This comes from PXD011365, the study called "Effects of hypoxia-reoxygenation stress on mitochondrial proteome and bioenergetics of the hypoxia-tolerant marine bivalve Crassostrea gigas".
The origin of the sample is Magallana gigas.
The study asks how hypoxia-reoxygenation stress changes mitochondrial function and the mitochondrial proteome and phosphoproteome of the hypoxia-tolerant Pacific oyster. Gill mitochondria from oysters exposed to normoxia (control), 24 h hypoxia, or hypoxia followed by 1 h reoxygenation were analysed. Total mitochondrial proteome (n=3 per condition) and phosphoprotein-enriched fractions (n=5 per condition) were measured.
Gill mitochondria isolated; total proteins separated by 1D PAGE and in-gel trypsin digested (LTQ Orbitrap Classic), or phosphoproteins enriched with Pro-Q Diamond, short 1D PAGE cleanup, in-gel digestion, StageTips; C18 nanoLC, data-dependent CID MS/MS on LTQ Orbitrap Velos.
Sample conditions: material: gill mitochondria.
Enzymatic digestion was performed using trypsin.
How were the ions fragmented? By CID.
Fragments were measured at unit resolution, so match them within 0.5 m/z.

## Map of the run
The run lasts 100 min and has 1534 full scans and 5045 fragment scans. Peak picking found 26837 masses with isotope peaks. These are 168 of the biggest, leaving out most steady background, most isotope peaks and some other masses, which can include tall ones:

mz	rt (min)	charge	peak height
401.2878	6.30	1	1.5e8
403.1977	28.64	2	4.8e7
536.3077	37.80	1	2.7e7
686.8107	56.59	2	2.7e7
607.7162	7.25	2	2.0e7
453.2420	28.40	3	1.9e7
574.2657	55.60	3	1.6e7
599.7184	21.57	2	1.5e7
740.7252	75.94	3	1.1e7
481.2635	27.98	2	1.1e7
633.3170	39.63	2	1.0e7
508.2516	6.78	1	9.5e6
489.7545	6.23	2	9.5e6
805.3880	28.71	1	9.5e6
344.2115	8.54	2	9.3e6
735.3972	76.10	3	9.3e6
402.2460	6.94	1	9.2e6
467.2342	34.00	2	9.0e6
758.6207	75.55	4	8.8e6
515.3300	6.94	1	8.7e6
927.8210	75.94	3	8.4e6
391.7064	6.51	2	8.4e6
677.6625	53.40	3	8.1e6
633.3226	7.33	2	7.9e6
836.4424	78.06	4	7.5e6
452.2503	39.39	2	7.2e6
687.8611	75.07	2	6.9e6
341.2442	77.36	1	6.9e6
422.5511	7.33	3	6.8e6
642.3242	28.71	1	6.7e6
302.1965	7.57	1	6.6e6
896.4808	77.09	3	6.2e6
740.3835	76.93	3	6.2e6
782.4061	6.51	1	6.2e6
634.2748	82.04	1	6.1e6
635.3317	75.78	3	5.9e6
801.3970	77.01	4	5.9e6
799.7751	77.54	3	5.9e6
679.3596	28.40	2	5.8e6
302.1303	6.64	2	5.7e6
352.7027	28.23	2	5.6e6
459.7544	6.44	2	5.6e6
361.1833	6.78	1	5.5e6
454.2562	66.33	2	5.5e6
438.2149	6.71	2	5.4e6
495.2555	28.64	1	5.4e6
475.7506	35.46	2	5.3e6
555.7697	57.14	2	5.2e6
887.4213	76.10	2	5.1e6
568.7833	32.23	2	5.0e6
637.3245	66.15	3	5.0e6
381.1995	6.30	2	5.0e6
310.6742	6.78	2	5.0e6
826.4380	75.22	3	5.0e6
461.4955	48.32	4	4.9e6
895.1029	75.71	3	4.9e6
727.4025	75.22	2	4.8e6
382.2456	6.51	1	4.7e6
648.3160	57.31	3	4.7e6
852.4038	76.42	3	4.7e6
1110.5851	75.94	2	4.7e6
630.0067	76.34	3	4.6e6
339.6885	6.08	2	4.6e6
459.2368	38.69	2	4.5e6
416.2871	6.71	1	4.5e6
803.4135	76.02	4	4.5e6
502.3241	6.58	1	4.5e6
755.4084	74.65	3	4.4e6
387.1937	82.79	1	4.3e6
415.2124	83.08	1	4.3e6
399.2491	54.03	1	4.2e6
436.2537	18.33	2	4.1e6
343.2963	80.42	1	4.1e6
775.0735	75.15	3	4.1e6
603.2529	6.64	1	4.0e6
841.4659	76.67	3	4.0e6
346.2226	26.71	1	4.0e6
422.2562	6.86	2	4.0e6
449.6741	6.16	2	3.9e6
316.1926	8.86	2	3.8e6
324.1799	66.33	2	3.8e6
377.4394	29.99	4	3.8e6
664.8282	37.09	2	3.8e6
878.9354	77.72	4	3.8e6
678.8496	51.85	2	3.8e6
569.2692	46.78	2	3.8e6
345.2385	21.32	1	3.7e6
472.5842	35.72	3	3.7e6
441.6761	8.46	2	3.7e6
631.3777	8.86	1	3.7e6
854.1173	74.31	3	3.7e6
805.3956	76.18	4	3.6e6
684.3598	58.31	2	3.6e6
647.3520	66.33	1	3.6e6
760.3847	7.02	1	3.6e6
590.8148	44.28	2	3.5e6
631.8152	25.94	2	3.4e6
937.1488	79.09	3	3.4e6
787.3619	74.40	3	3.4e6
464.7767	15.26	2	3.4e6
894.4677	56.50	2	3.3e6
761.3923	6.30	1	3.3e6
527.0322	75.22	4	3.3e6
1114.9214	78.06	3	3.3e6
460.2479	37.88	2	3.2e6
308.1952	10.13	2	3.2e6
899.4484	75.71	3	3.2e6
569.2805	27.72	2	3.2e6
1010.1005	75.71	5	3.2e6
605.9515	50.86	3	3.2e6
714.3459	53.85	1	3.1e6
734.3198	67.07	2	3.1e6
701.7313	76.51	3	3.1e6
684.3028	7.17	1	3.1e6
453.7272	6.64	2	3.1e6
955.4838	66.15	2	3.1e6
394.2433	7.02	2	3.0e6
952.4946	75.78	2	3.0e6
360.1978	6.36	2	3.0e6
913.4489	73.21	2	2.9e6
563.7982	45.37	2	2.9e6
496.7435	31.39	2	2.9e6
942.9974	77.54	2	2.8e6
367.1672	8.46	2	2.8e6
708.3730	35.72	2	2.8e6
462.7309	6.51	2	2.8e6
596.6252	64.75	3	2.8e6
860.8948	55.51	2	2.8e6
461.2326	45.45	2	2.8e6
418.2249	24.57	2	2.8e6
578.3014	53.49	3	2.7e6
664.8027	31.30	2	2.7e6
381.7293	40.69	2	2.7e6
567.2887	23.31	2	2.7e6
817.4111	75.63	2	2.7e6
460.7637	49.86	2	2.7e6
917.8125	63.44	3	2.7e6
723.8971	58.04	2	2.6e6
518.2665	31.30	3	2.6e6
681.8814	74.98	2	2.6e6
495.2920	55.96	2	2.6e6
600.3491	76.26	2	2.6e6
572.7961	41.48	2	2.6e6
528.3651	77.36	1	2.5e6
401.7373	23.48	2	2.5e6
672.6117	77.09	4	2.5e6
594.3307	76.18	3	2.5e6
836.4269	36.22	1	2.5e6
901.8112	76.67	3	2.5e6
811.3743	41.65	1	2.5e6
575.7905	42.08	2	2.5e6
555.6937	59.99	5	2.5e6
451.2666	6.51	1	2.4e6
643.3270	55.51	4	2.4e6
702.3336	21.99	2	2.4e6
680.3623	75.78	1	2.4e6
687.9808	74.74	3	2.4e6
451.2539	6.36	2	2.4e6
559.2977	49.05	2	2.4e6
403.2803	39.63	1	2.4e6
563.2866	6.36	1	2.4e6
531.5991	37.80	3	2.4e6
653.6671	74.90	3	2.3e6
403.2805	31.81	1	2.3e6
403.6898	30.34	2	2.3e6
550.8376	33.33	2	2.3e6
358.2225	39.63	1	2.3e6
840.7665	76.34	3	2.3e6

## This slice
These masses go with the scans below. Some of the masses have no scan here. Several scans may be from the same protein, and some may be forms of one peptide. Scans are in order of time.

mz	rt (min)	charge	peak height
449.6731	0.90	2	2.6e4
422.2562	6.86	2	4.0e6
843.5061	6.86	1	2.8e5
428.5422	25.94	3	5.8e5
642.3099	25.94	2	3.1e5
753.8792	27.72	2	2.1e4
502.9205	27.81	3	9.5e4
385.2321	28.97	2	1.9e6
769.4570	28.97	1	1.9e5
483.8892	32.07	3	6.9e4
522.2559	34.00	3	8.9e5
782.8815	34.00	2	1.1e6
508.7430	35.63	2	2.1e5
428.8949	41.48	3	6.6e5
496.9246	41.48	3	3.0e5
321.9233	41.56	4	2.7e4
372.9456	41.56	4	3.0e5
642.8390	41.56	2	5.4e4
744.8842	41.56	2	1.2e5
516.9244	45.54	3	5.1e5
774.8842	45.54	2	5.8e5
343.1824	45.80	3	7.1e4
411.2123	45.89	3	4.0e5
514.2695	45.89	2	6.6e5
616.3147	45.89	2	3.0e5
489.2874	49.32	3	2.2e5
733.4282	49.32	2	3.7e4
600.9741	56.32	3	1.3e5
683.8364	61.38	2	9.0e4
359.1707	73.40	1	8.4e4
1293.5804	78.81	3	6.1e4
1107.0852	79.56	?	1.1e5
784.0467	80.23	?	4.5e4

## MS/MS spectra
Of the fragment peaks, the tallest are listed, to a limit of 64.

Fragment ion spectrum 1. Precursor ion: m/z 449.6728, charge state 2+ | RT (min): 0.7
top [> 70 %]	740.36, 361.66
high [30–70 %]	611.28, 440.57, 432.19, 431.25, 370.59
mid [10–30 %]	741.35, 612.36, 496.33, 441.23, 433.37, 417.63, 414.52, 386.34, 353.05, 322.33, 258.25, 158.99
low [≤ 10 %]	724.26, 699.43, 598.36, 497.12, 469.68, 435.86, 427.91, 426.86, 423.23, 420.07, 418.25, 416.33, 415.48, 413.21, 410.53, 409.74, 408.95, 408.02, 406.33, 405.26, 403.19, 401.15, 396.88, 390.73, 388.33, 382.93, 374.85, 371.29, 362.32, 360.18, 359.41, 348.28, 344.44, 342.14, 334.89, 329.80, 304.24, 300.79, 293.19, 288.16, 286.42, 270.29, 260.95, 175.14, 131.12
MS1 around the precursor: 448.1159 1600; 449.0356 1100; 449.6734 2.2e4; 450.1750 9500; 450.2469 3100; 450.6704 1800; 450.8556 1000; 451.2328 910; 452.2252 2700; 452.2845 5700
Hits: no peptide assigned

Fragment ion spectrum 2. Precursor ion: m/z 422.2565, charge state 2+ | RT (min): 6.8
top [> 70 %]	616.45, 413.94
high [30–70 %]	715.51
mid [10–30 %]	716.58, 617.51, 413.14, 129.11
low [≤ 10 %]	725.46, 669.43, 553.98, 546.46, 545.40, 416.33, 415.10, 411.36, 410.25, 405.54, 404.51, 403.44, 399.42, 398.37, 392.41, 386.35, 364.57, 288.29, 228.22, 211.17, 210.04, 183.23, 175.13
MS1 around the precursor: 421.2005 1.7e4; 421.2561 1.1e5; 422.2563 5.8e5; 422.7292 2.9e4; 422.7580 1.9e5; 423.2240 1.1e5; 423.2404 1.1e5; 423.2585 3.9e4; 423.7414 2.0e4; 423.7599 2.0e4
Hits: {"KVAEQLR": "99%"}
From: Guanine nucleotide-binding protein subunit gamma (CGI_10015431, K1QCN7, Magallana gigas)
Interpreted peaks: 616.45 [y5] | 715.51 [y6] | 716.58 [y6+i] | 617.51 [y5+i] | 413.14 [parent-H2O^2] | 545.40 [y4] | 175.13 [y1] | 416.33 [y3] | 211.17 [b2-NH3] | 228.22 [b2] | 398.37 [y3-H2O] | 669.43 [b6] | 410.25 [b4-H2O] | 288.29 [y2] | 546.46 [y4+i]

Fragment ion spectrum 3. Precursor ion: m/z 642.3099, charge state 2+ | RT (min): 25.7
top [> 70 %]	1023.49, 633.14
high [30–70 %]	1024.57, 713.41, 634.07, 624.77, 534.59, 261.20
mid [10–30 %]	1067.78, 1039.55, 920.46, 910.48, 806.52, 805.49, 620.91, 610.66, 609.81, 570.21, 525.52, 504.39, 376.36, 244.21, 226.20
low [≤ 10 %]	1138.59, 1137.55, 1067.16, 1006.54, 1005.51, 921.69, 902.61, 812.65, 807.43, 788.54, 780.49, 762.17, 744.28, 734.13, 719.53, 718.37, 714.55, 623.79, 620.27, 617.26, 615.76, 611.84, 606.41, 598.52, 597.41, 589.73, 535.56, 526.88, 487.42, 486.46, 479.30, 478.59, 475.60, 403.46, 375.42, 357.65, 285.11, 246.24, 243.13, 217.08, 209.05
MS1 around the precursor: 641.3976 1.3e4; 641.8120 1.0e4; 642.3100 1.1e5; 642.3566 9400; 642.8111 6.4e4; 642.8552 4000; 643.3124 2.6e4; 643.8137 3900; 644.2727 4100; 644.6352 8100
Hits: {"SEFDSTIKDNK": "99%"}
From: Thioredoxin (CGI_10003765, K1PYI6, Magallana gigas)
Interpreted peaks: 633.14 [parent-H2O^2] | 1023.49 [b9] | 534.59 [y9^2] | 1024.57 [b9+i] | 261.20 [y2] | 805.49 [y7] | 244.21 [y2-NH3] | 920.46 [y8] | 504.39 [y4] | 376.36 [y3] | 806.52 [y7+i] | 217.08 [b2] | 617.26 [y5] | 1005.51 [b9-H2O] | 403.46 [y7^2] | 1137.55 [b10] | 479.30 [b4] | 718.37 [y6] | 780.49 [b7] | 243.13 [y2-H2O] | 788.54 [y7-NH3] | 902.61 [y8-H2O]

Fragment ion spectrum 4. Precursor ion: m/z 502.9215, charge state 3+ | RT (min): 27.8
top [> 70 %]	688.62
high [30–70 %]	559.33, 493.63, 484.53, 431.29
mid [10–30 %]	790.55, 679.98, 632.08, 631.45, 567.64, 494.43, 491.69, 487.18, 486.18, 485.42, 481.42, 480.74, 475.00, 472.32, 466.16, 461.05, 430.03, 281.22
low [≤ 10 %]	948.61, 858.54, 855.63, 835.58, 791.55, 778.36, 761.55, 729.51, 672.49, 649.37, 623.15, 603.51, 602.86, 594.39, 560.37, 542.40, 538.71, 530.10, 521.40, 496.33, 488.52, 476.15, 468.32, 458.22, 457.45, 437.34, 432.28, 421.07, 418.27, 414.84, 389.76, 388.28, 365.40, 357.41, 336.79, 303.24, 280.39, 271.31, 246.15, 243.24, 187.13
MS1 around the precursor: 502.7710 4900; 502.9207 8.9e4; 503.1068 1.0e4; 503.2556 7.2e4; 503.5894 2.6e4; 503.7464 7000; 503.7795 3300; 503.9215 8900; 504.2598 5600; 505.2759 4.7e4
Hits: {"MNKFQEGLQQQR": "99%"}
From: Guanine nucleotide-binding protein subunit gamma (CGI_10015431, K1QCN7, Magallana gigas)
Interpreted peaks: 688.62 [y11^2] | 493.63 [y8^2] | 559.33 [y4] | 431.29 [y3] | 631.45 [y10^2] | 475.00 [b8^2] | 430.03 [y7^2] | 567.64 [y9^2] | 280.39 [y4^2] | 729.51 [y6] | 560.37 [y4+i] | 303.24 [y2] | 649.37 [b5] | 418.27 [b7^2] | 672.49 [y5] | 778.36 [b6] | 602.86 [b10^2] | 389.76 [b6^2] | 521.40 [b4] | 365.40 [y6^2] | 246.15 [b2] | 432.28 [y3+i] | 948.61 [b8] | 858.54 [y7] | 835.58 [b7]

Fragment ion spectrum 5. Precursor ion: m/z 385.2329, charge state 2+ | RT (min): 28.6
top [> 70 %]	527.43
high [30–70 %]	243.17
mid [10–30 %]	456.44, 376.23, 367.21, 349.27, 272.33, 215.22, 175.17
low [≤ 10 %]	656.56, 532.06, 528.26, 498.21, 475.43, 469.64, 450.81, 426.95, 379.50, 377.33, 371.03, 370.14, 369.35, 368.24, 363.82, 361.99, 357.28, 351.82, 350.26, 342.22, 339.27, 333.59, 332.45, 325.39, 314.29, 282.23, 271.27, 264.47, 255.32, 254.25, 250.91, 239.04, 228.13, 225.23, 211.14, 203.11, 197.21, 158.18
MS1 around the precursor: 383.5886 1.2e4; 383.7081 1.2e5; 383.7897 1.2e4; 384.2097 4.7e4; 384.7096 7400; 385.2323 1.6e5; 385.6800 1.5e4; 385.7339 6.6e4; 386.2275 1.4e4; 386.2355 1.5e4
Hits: {"LEAAIPR": "95%"}
From: Guanine nucleotide-binding protein subunit gamma (CGI_10015431, K1QCN7, Magallana gigas)
Interpreted peaks: 527.43 [y5] | 243.17 [b2] | 215.22 [a2] | 376.23 [parent-H2O^2] | 272.33 [y2] | 456.44 [y4] | 367.21 [b4-H2O or y3-H2O] | 175.17 [y1] | 314.29 [b3] | 656.56 [y6] | 498.21 [b5] | 357.28 [a4] | 528.26 [y5+i] | 254.25 [y2-H2O]

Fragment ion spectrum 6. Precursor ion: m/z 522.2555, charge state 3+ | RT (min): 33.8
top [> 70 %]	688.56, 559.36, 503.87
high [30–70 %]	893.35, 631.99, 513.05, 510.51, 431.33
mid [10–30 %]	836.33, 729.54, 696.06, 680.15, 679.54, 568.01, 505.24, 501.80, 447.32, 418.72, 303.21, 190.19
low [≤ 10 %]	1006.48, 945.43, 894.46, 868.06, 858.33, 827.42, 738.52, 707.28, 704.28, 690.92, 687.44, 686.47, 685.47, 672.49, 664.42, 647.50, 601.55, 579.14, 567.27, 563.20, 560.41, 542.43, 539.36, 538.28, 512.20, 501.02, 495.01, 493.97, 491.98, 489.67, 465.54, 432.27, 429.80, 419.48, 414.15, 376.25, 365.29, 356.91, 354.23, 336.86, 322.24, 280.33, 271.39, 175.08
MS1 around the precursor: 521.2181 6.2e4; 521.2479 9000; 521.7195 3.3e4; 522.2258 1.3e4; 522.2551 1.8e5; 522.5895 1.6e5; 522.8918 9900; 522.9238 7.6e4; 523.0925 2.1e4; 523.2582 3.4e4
Relative to scan 4, the neutral mass is about 58.00 Da heavier. Recurring here: that scan's y5, y6, y6^2, y7, y7^2, y8^2, y9^2 and y11^2. Moved by the same mass, divided by the ion's charge: scan 4's b4 to 579.14, b5 to 707.28, b6 to 836.33, b6^2 to 418.72, b7 to 893.35.
Hits: {"[Acetyl]-M[Oxidation]NKFQEGLQQQR": "99%"}
From: Guanine nucleotide-binding protein subunit gamma (CGI_10015431, K1QCN7, Magallana gigas)
Interpreted peaks: 688.56 [y11^2] | 559.36 [y4] | 503.87 [b8^2] | 893.35 [b7] | 431.33 [y3] | 447.32 [b7^2] | 303.21 [y2] | 696.06 [b11^2] | 729.54 [y6] | 190.19 [b1] | 418.72 [b6^2] | 568.01 [b9^2] | 836.33 [b6] | 280.33 [y4^2] | 495.01 [b8-H2O^2] | 707.28 [b5] | 542.43 [y4-NH3] | 1006.48 [b8] | 560.41 [y4+i] | 894.46 [b7+i] | 354.23 [b5^2] | 336.86 [y5^2] | 858.33 [y7] | 175.08 [y1] | 365.29 [y6^2] | 672.49 [y5] | 429.80 [y7^2] | 567.27 [y9^2] | 493.97 [y8^2] | 579.14 [b4]

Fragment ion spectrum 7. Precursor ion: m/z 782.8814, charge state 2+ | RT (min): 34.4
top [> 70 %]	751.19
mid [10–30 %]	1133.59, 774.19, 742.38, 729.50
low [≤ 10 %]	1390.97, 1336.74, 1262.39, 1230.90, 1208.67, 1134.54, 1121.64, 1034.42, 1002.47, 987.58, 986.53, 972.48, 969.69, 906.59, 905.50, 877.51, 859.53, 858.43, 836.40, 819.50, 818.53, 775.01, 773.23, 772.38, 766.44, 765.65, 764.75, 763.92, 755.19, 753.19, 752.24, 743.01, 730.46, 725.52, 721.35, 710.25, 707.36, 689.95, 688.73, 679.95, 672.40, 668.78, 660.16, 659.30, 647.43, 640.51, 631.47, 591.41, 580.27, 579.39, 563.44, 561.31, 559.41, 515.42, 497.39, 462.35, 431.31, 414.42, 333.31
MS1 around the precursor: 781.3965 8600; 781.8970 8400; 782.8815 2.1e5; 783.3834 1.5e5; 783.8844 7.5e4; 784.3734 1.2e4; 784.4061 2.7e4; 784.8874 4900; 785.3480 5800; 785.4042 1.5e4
The same neutral mass as scan 6, in a different charge state. Shared peaks include scan 6's b4, b6, y3, y4, y6 and y7.
Hits: {"[Acetyl]-M[Oxidation]NKFQEGLQQQR": "99%"}
From: Guanine nucleotide-binding protein subunit gamma (CGI_10015431, K1QCN7, Magallana gigas)
Interpreted peaks: 729.50 [y6] | 774.19 [parent-H2O^2] | 1133.59 [y9] | 986.53 [y8] | 858.43 [y7] | 559.41 [y4] | 631.47 [y10^2] | 987.58 [y8+i] | 730.46 [y6+i] | 579.39 [b4] | 431.31 [y3] | 818.53 [b6-H2O] | 859.53 [y7+i] | 836.40 [b6] | 580.27 [b4+i]

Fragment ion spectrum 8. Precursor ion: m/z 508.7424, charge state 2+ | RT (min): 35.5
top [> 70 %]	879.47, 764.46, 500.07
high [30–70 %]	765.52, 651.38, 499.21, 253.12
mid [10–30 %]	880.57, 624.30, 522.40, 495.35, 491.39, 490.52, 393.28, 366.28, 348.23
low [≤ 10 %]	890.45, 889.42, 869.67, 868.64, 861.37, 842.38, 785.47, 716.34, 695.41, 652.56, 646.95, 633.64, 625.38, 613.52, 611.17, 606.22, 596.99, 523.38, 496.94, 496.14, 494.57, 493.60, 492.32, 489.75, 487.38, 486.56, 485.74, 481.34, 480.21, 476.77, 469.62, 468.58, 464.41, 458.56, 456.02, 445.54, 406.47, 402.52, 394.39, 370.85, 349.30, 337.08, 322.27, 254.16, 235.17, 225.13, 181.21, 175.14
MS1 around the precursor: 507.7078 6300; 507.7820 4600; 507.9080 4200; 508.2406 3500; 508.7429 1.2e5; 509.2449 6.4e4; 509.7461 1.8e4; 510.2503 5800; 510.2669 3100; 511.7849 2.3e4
Hits: {"HDIEEAFR": "99%"}
From: V-type proton ATPase subunit F (CGI_10008695, K1QCX0, Magallana gigas)
Interpreted peaks: 764.46 [y6] | 500.07 [parent-H2O^2] | 879.47 [y7] | 253.12 [b2] | 651.38 [y5] | 765.52 [y6+i] | 880.57 [y7+i] | 393.28 [y3] | 348.23 [b3-H2O] | 522.40 [y4] | 624.30 [b5] | 366.28 [b3] | 495.35 [b4] | 652.56 [y5+i] | 695.41 [b6] | 235.17 [b2-H2O] | 842.38 [b7] | 394.39 [y3+i] | 523.38 [y4+i] | 322.27 [y2] | 861.37 [y7-H2O] | 625.38 [b5+i] | 175.14 [y1] | 225.13 [a2] | 606.22 [b5-H2O]

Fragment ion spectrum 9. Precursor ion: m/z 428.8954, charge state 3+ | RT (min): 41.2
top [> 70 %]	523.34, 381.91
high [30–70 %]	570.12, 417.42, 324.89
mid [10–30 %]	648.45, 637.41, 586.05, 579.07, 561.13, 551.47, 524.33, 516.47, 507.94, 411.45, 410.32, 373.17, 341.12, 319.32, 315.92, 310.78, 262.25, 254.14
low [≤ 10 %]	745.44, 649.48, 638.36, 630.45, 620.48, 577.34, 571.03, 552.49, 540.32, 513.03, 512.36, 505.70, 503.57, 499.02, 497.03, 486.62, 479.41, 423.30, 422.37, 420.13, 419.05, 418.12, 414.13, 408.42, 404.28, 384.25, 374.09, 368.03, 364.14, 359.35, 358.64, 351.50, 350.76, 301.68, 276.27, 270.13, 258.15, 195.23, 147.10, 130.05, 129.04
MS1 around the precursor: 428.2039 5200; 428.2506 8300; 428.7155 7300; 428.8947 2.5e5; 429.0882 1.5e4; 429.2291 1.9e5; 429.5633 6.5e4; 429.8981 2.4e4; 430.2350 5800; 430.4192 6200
Hits: {"PRPGDNPFKEK": "99%"}
From: Guanine nucleotide-binding protein subunit gamma (CGI_10015431, K1QCN7, Magallana gigas)
Interpreted peaks: 381.91 [y6^2] | 523.34 [b5] | 324.89 [y5^2] | 570.12 [b10^2] | 637.41 [b6] | 254.14 [b2] | 516.47 [y9^2] | 315.92 [y5-H2O^2] | 262.25 [b5^2] | 648.45 [y5] | 524.33 [b5+i] | 319.32 [b6^2] | 551.47 [y4] | 368.03 [b7^2] | 638.36 [b6+i] | 404.28 [y3] | 505.70 [b9^2] | 649.48 [y5+i] | 147.10 [y1] | 276.27 [y2] | 630.45 [y5-H2O] | 408.42 [b4]

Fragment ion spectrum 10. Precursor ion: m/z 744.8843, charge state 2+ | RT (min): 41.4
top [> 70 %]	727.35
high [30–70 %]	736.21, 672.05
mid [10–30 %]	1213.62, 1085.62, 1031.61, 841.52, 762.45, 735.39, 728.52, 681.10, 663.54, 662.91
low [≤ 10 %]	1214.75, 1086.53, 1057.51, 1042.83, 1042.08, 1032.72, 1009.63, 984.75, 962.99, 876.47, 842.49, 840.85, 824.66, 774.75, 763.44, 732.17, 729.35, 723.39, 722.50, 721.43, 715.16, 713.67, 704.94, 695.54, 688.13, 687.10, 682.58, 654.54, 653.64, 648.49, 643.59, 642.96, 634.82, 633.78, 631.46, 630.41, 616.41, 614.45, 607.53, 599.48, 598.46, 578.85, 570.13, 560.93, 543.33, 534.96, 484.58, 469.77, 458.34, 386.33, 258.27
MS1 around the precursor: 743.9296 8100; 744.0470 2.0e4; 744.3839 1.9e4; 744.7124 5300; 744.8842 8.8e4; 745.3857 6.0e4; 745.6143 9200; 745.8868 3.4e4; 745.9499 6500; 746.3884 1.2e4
Relative to scan 9, this peptide measures about 204.09 Da heavier. The peaks in common include that scan's y5. Moved by the same mass, divided by the ion's charge: scan 9's b2 to 458.34 (b4 here), b5 to 727.35 (b7 here), b6 to 841.52 (b8 here), b10^2 to 672.05 (b12^2 here).
Hits: {"GFPRPGDNPFKEK": "99%"}
From: Guanine nucleotide-binding protein subunit gamma (CGI_10015431, K1QCN7, Magallana gigas)
Interpreted peaks: 727.35 [b7] | 672.05 [b12^2] | 736.21 [parent-H2O^2] | 762.45 [y6] | 728.52 [b7+i] | 1213.62 [b11] | 1085.62 [b10] | 662.91 [b12-H2O^2] | 841.52 [b8] | 1031.61 [y9] | 642.96 [y11^2] | 1214.75 [b11+i] | 1086.53 [b10+i] | 630.41 [y5-H2O] | 648.49 [y5] | 258.27 [y2-H2O] | 1032.72 [y9+i] | 763.44 [y6+i] | 458.34 [b4] | 842.49 [b8+i] | 386.33 [y3-H2O]

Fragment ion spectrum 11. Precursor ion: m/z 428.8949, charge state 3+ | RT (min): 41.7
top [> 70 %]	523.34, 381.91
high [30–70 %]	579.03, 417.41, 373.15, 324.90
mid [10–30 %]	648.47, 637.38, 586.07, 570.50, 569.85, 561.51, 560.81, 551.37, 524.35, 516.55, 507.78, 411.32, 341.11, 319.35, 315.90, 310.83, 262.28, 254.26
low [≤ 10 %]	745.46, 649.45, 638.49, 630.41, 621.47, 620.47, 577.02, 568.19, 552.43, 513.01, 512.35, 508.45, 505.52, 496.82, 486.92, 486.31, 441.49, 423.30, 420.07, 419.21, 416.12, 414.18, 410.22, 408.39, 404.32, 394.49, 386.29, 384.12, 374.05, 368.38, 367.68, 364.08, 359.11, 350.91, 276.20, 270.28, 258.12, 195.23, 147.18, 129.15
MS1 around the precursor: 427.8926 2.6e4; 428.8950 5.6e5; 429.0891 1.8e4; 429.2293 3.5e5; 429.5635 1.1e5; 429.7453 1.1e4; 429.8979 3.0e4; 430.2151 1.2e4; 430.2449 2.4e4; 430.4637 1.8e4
Same precursor as scan 9. Recurring here: scan 9's y1, y2, y3, y4, y5, y5^2, y6^2 and y9^2.
Hits: {"PRPGDNPFKEK": "99%"}
From: Guanine nucleotide-binding protein subunit gamma (CGI_10015431, K1QCN7, Magallana gigas)
Interpreted peaks: 381.91 [y6^2] | 523.34 [b5] | 324.90 [y5^2] | 315.90 [y5-H2O^2] | 637.38 [b6] | 569.85 [b10^2] | 254.26 [b2] | 516.55 [y9^2] | 262.28 [b5^2] | 319.35 [b6^2] | 524.35 [b5+i] | 648.47 [y5] | 560.81 [b10-H2O^2] | 551.37 [y4] | 367.68 [b7^2] | 638.49 [b6+i] | 404.32 [y3] | 147.18 [y1] | 276.20 [y2] | 386.29 [y3-H2O] | 552.43 [y4+i] | 129.15 [y1-H2O] | 408.39 [b4] | 649.45 [y5+i]

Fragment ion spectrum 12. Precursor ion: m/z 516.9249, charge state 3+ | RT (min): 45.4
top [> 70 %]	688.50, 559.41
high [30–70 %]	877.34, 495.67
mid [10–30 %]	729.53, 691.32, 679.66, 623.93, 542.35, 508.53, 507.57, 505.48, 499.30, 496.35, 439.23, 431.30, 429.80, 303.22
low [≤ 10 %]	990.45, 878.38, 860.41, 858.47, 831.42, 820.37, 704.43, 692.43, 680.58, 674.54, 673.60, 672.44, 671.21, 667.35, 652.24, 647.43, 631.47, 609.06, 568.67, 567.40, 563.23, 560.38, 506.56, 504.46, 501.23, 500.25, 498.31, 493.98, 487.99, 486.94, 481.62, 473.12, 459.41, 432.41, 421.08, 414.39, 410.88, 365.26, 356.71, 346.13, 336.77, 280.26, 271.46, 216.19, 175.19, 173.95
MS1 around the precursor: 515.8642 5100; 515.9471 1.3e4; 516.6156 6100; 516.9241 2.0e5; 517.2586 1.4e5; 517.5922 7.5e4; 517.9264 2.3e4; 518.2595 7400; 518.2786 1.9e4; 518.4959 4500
Compared with scan 6, this peptide measures about 15.99 Da lighter. The peaks in common include that scan's y5^2, y6, y6^2, y7, y7^2, y8^2, y9^2 and y11^2. Moved by the same mass, divided by the ion's charge: that scan's b4 to 563.23, b5 to 691.32, b6 to 820.37, b6^2 to 410.88, b7 to 877.34.
Hits: {"[Acetyl]-MNKFQEGLQQQR": "99%"}
From: Guanine nucleotide-binding protein subunit gamma (CGI_10015431, K1QCN7, Magallana gigas)
Interpreted peaks: 688.50 [y11^2] | 559.41 [y4] | 495.67 [b8^2] | 877.34 [b7] | 431.30 [y3] | 439.23 [b7^2] | 623.93 [b10^2] | 303.22 [y2] | 691.32 [b5] | 729.53 [y6] | 542.35 [y4-NH3] | 429.80 [y7^2] | 820.37 [b6] | 560.38 [y4+i] | 567.40 [y9^2] | 878.38 [b7+i] | 410.88 [b6^2] | 672.44 [y5] | 365.26 [y6^2] | 631.47 [y10^2] | 990.45 [b8] | 858.47 [y7] | 563.23 [b4] | 493.98 [y8^2] | 673.60 [y5+i] | 336.77 [y5^2] | 692.43 [b5+i] | 860.41 [b7-NH3] | 216.19 [y3^2] | 432.41 [y3+i]

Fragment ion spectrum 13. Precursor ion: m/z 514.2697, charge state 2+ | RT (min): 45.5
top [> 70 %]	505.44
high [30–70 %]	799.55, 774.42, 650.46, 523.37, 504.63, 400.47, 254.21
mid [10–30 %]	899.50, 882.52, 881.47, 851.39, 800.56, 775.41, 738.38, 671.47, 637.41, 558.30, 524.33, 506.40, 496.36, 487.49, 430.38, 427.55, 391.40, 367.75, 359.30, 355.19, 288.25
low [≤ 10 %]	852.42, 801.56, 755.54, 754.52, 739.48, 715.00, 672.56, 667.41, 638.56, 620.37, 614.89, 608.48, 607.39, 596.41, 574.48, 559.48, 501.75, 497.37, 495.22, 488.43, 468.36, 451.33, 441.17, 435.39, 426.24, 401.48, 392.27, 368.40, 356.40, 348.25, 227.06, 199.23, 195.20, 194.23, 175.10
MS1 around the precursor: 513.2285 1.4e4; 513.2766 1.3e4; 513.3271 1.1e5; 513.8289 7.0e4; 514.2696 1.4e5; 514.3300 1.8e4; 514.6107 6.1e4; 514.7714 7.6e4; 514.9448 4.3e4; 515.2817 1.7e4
Against scan 11, this peptide measures about 257.14 Da lighter. The peaks in common include scan 11's b2, b5 and b6. Moved by the same mass: scan 11's y5 to 391.40 (y3 here).
Hits: {"PRPGDNPFK": "99%"}
From: Guanine nucleotide-binding protein subunit gamma (CGI_10015431, K1QCN7, Magallana gigas)
Interpreted peaks: 523.37 [b5] | 774.42 [y7] | 254.21 [b2] | 637.41 [b6] | 881.47 [b8] | 391.40 [y3] | 524.33 [b5+i] | 775.41 [y7+i] | 882.52 [b8+i] | 638.56 [b6+i] | 392.27 [y3+i]

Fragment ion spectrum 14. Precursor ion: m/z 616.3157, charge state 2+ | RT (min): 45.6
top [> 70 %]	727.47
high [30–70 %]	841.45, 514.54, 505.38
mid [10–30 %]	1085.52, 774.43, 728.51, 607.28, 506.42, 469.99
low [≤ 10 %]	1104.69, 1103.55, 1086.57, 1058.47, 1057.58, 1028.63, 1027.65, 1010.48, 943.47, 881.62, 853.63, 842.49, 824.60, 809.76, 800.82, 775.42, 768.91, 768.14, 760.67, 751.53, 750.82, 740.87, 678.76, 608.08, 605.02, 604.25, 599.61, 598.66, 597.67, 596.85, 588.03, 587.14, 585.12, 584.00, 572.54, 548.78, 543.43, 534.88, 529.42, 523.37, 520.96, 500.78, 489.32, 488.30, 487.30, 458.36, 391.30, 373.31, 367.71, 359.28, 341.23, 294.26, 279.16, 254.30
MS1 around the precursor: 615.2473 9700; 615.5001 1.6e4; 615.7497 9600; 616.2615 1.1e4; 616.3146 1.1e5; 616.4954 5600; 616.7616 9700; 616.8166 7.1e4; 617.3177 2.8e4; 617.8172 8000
Against scan 13, the neutral mass is about 204.09 Da heavier. The two peak together, so the shorter may have broken off the longer in the ion source. Shared peaks include scan 13's y3 and y7. Moved by the same mass: scan 13's b2 to 458.36 (b4 here), b5 to 727.47 (b7 here), b6 to 841.45 (b8 here), b8 to 1085.52 (b10 here).
Hits: {"GFPRPGDNPFK": "99%"}
From: Guanine nucleotide-binding protein subunit gamma (CGI_10015431, K1QCN7, Magallana gigas)
Interpreted peaks: 727.47 [b7] | 505.38 [y4] | 514.54 [y9^2] | 841.45 [b8] | 728.51 [b7+i] | 607.28 [parent-H2O^2] | 506.42 [y4+i] | 1085.52 [b10] | 774.43 [y7] | 469.99 [b9^2] | 488.30 [y4-NH3] | 1086.57 [b10+i] | 458.36 [b4] | 391.30 [y3] | 842.49 [b8+i] | 487.30 [y4-H2O] | 1027.65 [y9] | 1028.63 [y9+i] | 294.26 [y2] | 775.42 [y7+i] | 1057.58 [a10] | 489.32 [y4-NH3+i] | 373.31 [y3-H2O]

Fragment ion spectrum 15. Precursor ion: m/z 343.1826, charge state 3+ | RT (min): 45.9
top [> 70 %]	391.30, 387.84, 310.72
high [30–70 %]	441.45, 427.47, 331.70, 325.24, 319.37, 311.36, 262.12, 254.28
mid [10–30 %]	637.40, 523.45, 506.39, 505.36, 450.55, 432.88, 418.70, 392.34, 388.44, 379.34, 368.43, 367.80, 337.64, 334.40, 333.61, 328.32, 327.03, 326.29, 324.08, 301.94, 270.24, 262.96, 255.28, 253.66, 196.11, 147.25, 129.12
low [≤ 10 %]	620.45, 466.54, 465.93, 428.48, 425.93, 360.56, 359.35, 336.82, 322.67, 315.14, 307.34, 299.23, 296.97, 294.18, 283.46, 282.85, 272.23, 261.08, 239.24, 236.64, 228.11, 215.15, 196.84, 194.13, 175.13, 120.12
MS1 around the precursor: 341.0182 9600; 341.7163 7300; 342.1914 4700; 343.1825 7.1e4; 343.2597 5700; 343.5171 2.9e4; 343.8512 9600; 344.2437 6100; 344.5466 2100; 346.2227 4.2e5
The same neutral mass as scan 13, in a different charge state and at about the same time. The peaks in common include scan 13's b2, b6 and y3.
Hits: {"PRPGDNPFK": "99%"}
From: Guanine nucleotide-binding protein subunit gamma (CGI_10015431, K1QCN7, Magallana gigas)
Interpreted peaks: 310.72 [y5^2] | 391.30 [y3] | 387.84 [y7^2] | 254.28 [b2] | 262.12 [b5^2] | 319.37 [b6^2] | 441.45 [b8^2] | 505.36 [y4] | 367.80 [b7^2] | 637.40 [b6] | 147.25 [y1] | 392.34 [y3+i] | 465.93 [y8^2] | 294.18 [y2] | 620.45 [y5] | 120.12 [F immonium]

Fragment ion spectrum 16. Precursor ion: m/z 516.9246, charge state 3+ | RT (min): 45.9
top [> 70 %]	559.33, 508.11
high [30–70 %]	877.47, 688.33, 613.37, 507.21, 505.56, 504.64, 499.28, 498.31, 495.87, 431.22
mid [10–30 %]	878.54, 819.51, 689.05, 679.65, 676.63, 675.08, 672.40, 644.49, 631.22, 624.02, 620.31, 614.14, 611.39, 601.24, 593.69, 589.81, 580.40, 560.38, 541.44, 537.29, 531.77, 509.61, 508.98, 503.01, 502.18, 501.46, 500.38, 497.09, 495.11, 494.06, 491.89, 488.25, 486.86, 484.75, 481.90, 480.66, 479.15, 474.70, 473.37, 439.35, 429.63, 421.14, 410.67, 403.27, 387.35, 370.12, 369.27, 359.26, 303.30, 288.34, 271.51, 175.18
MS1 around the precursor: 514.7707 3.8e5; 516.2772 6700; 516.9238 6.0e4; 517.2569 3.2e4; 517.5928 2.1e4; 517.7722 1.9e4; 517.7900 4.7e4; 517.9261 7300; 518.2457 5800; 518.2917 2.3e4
Same precursor as scan 12. The peaks in common include scan 12's b7^2, b8^2, b10^2, y2, y3, y4, y5 and y8^2.
Hits: {"[Acetyl]-MNKFQEGLQQQR": "99%"}
From: Guanine nucleotide-binding protein subunit gamma (CGI_10015431, K1QCN7, Magallana gigas)
Interpreted peaks: 559.33 [y4] | 495.87 [b8^2] | 877.47 [b7] | 431.22 [y3] | 439.35 [b7^2] | 303.30 [y2] | 560.38 [y4+i] | 175.18 [y1] | 624.02 [b10^2] | 494.06 [y8^2] | 878.54 [b7+i] | 410.67 [b6^2] | 672.40 [y5]

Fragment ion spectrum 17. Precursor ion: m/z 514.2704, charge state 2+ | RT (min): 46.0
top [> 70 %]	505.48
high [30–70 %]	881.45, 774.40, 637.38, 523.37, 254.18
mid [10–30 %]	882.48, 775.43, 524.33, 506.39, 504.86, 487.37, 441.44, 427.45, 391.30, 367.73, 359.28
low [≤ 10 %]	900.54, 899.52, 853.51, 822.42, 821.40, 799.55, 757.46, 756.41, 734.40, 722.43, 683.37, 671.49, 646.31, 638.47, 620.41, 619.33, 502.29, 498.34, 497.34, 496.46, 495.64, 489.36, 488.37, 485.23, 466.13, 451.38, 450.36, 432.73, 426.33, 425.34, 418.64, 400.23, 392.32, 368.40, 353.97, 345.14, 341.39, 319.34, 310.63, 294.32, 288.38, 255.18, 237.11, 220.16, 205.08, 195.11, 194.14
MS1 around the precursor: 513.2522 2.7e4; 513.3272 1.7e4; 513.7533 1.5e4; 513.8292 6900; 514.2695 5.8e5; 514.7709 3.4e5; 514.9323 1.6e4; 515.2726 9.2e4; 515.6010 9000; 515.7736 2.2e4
The same neutral mass as scan 15, in a different charge state and at about the same time. The peaks in common include scan 15's b2, b6, b7^2, b8^2, y2 and y3.
Hits: {"PRPGDNPFK": "99%"}
From: Guanine nucleotide-binding protein subunit gamma (CGI_10015431, K1QCN7, Magallana gigas)
Interpreted peaks: 505.48 [parent-H2O^2] | 523.37 [b5] | 774.40 [y7] | 254.18 [b2] | 881.45 [b8] | 637.38 [b6] | 367.73 [b7^2] | 391.30 [y3] | 441.44 [b8^2] | 775.43 [y7+i] | 524.33 [b5+i] | 882.48 [b8+i] | 638.47 [b6+i] | 853.51 [a8] | 237.11 [b2-NH3] | 756.41 [y7-H2O] | 392.32 [y3+i] | 294.32 [y2] | 619.33 [b6-H2O] | 734.40 [b7]

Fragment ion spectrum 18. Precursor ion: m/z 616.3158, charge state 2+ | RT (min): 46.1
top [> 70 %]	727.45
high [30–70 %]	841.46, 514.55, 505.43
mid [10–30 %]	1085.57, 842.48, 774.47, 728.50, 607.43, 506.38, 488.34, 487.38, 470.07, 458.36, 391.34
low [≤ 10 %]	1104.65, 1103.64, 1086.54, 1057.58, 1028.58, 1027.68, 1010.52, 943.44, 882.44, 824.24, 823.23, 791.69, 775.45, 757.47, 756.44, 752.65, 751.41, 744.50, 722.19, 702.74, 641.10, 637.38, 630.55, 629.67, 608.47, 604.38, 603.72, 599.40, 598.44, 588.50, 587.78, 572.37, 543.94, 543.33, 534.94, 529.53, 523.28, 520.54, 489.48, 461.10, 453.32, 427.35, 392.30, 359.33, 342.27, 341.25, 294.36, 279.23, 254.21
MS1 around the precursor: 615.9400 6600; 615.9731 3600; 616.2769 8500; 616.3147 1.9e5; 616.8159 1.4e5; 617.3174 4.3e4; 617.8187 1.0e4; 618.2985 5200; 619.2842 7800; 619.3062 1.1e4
Same precursor as scan 14 and at about the same time. The peaks in common include scan 14's b9^2, b10, y2, y3, y4, y7, y9 and y9^2.
Hits: {"GFPRPGDNPFK": "99%"}
From: Guanine nucleotide-binding protein subunit gamma (CGI_10015431, K1QCN7, Magallana gigas)
Interpreted peaks: 727.45 [b7] | 505.43 [y4] | 514.55 [y9^2] | 841.46 [b8] | 728.50 [b7+i] | 607.43 [parent-H2O^2] | 1085.57 [b10] | 470.07 [b9^2] | 774.47 [y7] | 506.38 [y4+i] | 842.48 [b8+i] | 487.38 [y4-H2O] | 458.36 [b4] | 391.34 [y3] | 1086.54 [b10+i] | 543.33 [b10^2] | 1027.68 [y9] | 775.45 [y7+i] | 756.44 [y7-H2O] | 392.30 [y3+i] | 1028.58 [y9+i] | 294.36 [y2]

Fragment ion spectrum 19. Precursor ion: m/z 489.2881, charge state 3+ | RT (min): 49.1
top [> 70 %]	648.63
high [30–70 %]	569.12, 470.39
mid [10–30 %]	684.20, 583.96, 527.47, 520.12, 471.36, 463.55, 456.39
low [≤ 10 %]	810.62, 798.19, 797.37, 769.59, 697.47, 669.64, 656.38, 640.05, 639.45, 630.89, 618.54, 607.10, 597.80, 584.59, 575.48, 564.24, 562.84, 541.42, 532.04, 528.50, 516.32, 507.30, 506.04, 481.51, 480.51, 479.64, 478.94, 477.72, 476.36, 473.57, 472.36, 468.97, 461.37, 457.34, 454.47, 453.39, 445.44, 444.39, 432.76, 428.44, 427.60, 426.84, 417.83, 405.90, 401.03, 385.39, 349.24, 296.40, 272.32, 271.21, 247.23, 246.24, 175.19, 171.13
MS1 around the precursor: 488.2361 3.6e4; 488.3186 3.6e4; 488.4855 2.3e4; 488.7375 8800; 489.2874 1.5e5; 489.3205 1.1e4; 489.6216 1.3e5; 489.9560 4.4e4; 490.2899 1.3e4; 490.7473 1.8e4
Against scan 5, the neutral mass is about 696.39 Da heavier. Shared peaks include that scan's y1, y4 and y5.
Hits: {"VAEQLRLEAAIPR": "99%"}
From: Guanine nucleotide-binding protein subunit gamma (CGI_10015431, K1QCN7, Magallana gigas)
Interpreted peaks: 648.63 [y11^2] | 470.39 [b8^2] | 684.20 [y12^2] | 527.47 [y5] | 463.55 [y8^2] | 583.96 [y10^2] | 520.12 [y9^2] | 456.39 [y4] | 175.19 [y1] | 171.13 [b2] | 528.50 [y5+i] | 769.59 [y7] | 405.90 [b7^2] | 697.47 [b6] | 457.34 [y4+i] | 810.62 [b7]

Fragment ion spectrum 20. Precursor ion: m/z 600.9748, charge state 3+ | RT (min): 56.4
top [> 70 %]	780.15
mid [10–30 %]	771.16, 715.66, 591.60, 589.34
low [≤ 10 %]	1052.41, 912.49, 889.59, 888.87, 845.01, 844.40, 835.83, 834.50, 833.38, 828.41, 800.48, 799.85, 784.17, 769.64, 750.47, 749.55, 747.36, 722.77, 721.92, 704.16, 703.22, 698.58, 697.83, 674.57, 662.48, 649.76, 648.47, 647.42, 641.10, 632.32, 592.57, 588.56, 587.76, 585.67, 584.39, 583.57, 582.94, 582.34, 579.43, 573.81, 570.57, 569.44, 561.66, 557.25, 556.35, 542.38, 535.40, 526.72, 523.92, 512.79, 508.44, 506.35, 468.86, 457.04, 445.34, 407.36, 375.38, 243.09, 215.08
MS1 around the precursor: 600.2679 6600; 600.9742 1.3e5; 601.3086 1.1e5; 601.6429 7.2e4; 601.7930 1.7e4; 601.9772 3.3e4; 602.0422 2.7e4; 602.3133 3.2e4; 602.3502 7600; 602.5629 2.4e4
Hits: {"IEEMEKEYSGVVFIK": "99%"}
From: Thioredoxin (CGI_10003765, K1PYI6, Magallana gigas)
Interpreted peaks: 780.15 [y13^2] | 771.16 [y13-H2O^2 or b13^2] | 715.66 [y12^2] | 749.55 [y7] | 662.48 [y6] | 844.40 [y14^2] | 585.67 [y10^2] | 243.09 [b2] | 506.35 [y4] | 889.59 [b7] | 697.83 [b12^2] | 632.32 [b5] | 912.49 [y8] | 1052.41 [b8] | 375.38 [y7^2] | 445.34 [b7^2] | 407.36 [y3]

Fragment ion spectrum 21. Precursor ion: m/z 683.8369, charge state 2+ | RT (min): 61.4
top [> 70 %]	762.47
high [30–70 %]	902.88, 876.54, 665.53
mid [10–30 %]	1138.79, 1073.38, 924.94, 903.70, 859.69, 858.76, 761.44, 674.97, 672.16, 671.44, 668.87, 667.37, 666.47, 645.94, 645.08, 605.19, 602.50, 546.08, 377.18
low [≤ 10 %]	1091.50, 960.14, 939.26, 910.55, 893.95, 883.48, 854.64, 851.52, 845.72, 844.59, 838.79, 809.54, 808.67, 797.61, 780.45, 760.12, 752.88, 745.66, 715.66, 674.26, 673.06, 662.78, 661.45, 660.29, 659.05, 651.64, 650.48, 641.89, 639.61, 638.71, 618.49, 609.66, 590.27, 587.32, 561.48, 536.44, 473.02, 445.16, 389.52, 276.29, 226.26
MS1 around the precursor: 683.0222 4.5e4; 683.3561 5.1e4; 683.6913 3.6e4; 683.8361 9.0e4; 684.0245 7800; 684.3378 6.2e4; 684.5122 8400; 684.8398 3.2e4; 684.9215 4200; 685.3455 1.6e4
Hits: {"EVDFNPEFITR": "99%"}
From: Multifunctional methyltransferase subunit TRM112-like protein (A0A8W8LG38, Magallana gigas)
Interpreted peaks: 762.47 [y6] | 665.53 [y5] | 876.54 [y7] | 674.97 [parent-H2O^2] | 605.19 [b5] | 666.47 [y5+i] | 1138.79 [y9] | 276.29 [y2] | 536.44 [y4] | 587.32 [b5-H2O] | 1091.50 [b9] | 389.52 [y3]

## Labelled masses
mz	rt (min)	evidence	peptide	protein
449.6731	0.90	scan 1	unlabelled	-
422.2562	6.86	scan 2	KVAEQLR	Guanine nucleotide-binding protein subunit gamma (K1QCN7)
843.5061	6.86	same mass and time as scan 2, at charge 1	KVAEQLR	Guanine nucleotide-binding protein subunit gamma (K1QCN7)
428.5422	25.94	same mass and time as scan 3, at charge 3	SEFDSTIKDNK	Thioredoxin (K1PYI6)
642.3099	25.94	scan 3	SEFDSTIKDNK	Thioredoxin (K1PYI6)
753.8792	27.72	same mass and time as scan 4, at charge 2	MNKFQEGLQQQR	Guanine nucleotide-binding protein subunit gamma (K1QCN7)
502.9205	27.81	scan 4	MNKFQEGLQQQR	Guanine nucleotide-binding protein subunit gamma (K1QCN7)
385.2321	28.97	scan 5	LEAAIPR	Guanine nucleotide-binding protein subunit gamma (K1QCN7)
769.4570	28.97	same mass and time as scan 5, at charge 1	LEAAIPR	Guanine nucleotide-binding protein subunit gamma (K1QCN7)
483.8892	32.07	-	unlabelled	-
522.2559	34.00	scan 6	[Acetyl]-M[Oxidation]NKFQEGLQQQR	Guanine nucleotide-binding protein subunit gamma (K1QCN7)
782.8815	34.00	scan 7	[Acetyl]-M[Oxidation]NKFQEGLQQQR	Guanine nucleotide-binding protein subunit gamma (K1QCN7)
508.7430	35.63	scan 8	HDIEEAFR	V-type proton ATPase subunit F (K1QCX0)
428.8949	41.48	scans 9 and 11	PRPGDNPFKEK	Guanine nucleotide-binding protein subunit gamma (K1QCN7)
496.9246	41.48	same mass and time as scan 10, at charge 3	GFPRPGDNPFKEK	Guanine nucleotide-binding protein subunit gamma (K1QCN7)
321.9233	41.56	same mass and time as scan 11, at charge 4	PRPGDNPFKEK	Guanine nucleotide-binding protein subunit gamma (K1QCN7)
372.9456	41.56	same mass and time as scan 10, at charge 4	GFPRPGDNPFKEK	Guanine nucleotide-binding protein subunit gamma (K1QCN7)
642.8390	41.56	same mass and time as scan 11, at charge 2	PRPGDNPFKEK	Guanine nucleotide-binding protein subunit gamma (K1QCN7)
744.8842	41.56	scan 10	GFPRPGDNPFKEK	Guanine nucleotide-binding protein subunit gamma (K1QCN7)
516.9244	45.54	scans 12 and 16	[Acetyl]-MNKFQEGLQQQR	Guanine nucleotide-binding protein subunit gamma (K1QCN7)
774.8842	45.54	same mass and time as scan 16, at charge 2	[Acetyl]-MNKFQEGLQQQR	Guanine nucleotide-binding protein subunit gamma (K1QCN7)
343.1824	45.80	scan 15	PRPGDNPFK	Guanine nucleotide-binding protein subunit gamma (K1QCN7)
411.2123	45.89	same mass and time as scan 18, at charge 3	GFPRPGDNPFK	Guanine nucleotide-binding protein subunit gamma (K1QCN7)
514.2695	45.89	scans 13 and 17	PRPGDNPFK	Guanine nucleotide-binding protein subunit gamma (K1QCN7)
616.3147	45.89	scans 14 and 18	GFPRPGDNPFK	Guanine nucleotide-binding protein subunit gamma (K1QCN7)
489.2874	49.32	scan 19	VAEQLRLEAAIPR	Guanine nucleotide-binding protein subunit gamma (K1QCN7)
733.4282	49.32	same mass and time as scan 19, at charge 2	VAEQLRLEAAIPR	Guanine nucleotide-binding protein subunit gamma (K1QCN7)
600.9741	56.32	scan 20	IEEMEKEYSGVVFIK	Thioredoxin (K1PYI6)
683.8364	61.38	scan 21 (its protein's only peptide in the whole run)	EVDFNPEFITR	Multifunctional methyltransferase subunit TRM112-like protein (A0A8W8LG38) (rests on one peptide)
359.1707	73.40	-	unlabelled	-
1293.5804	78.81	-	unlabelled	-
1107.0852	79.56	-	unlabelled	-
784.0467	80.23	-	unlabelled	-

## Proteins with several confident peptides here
- Scans 2, 4, 5, 6, 7, 9, 10, 11, 12, 13, 14, 15, 16, 17, 18 and 19: 8 peptides of Guanine nucleotide-binding protein subunit gamma (CGI_10015431, K1QCN7, Magallana gigas). These scans cover residues 1-26 and 52-64 of its 70 residues.
- Scans 3 and 20: 2 peptides of Thioredoxin (CGI_10003765, K1PYI6, Magallana gigas). These scans cover residues 23-33 and 54-68 of its 117 residues.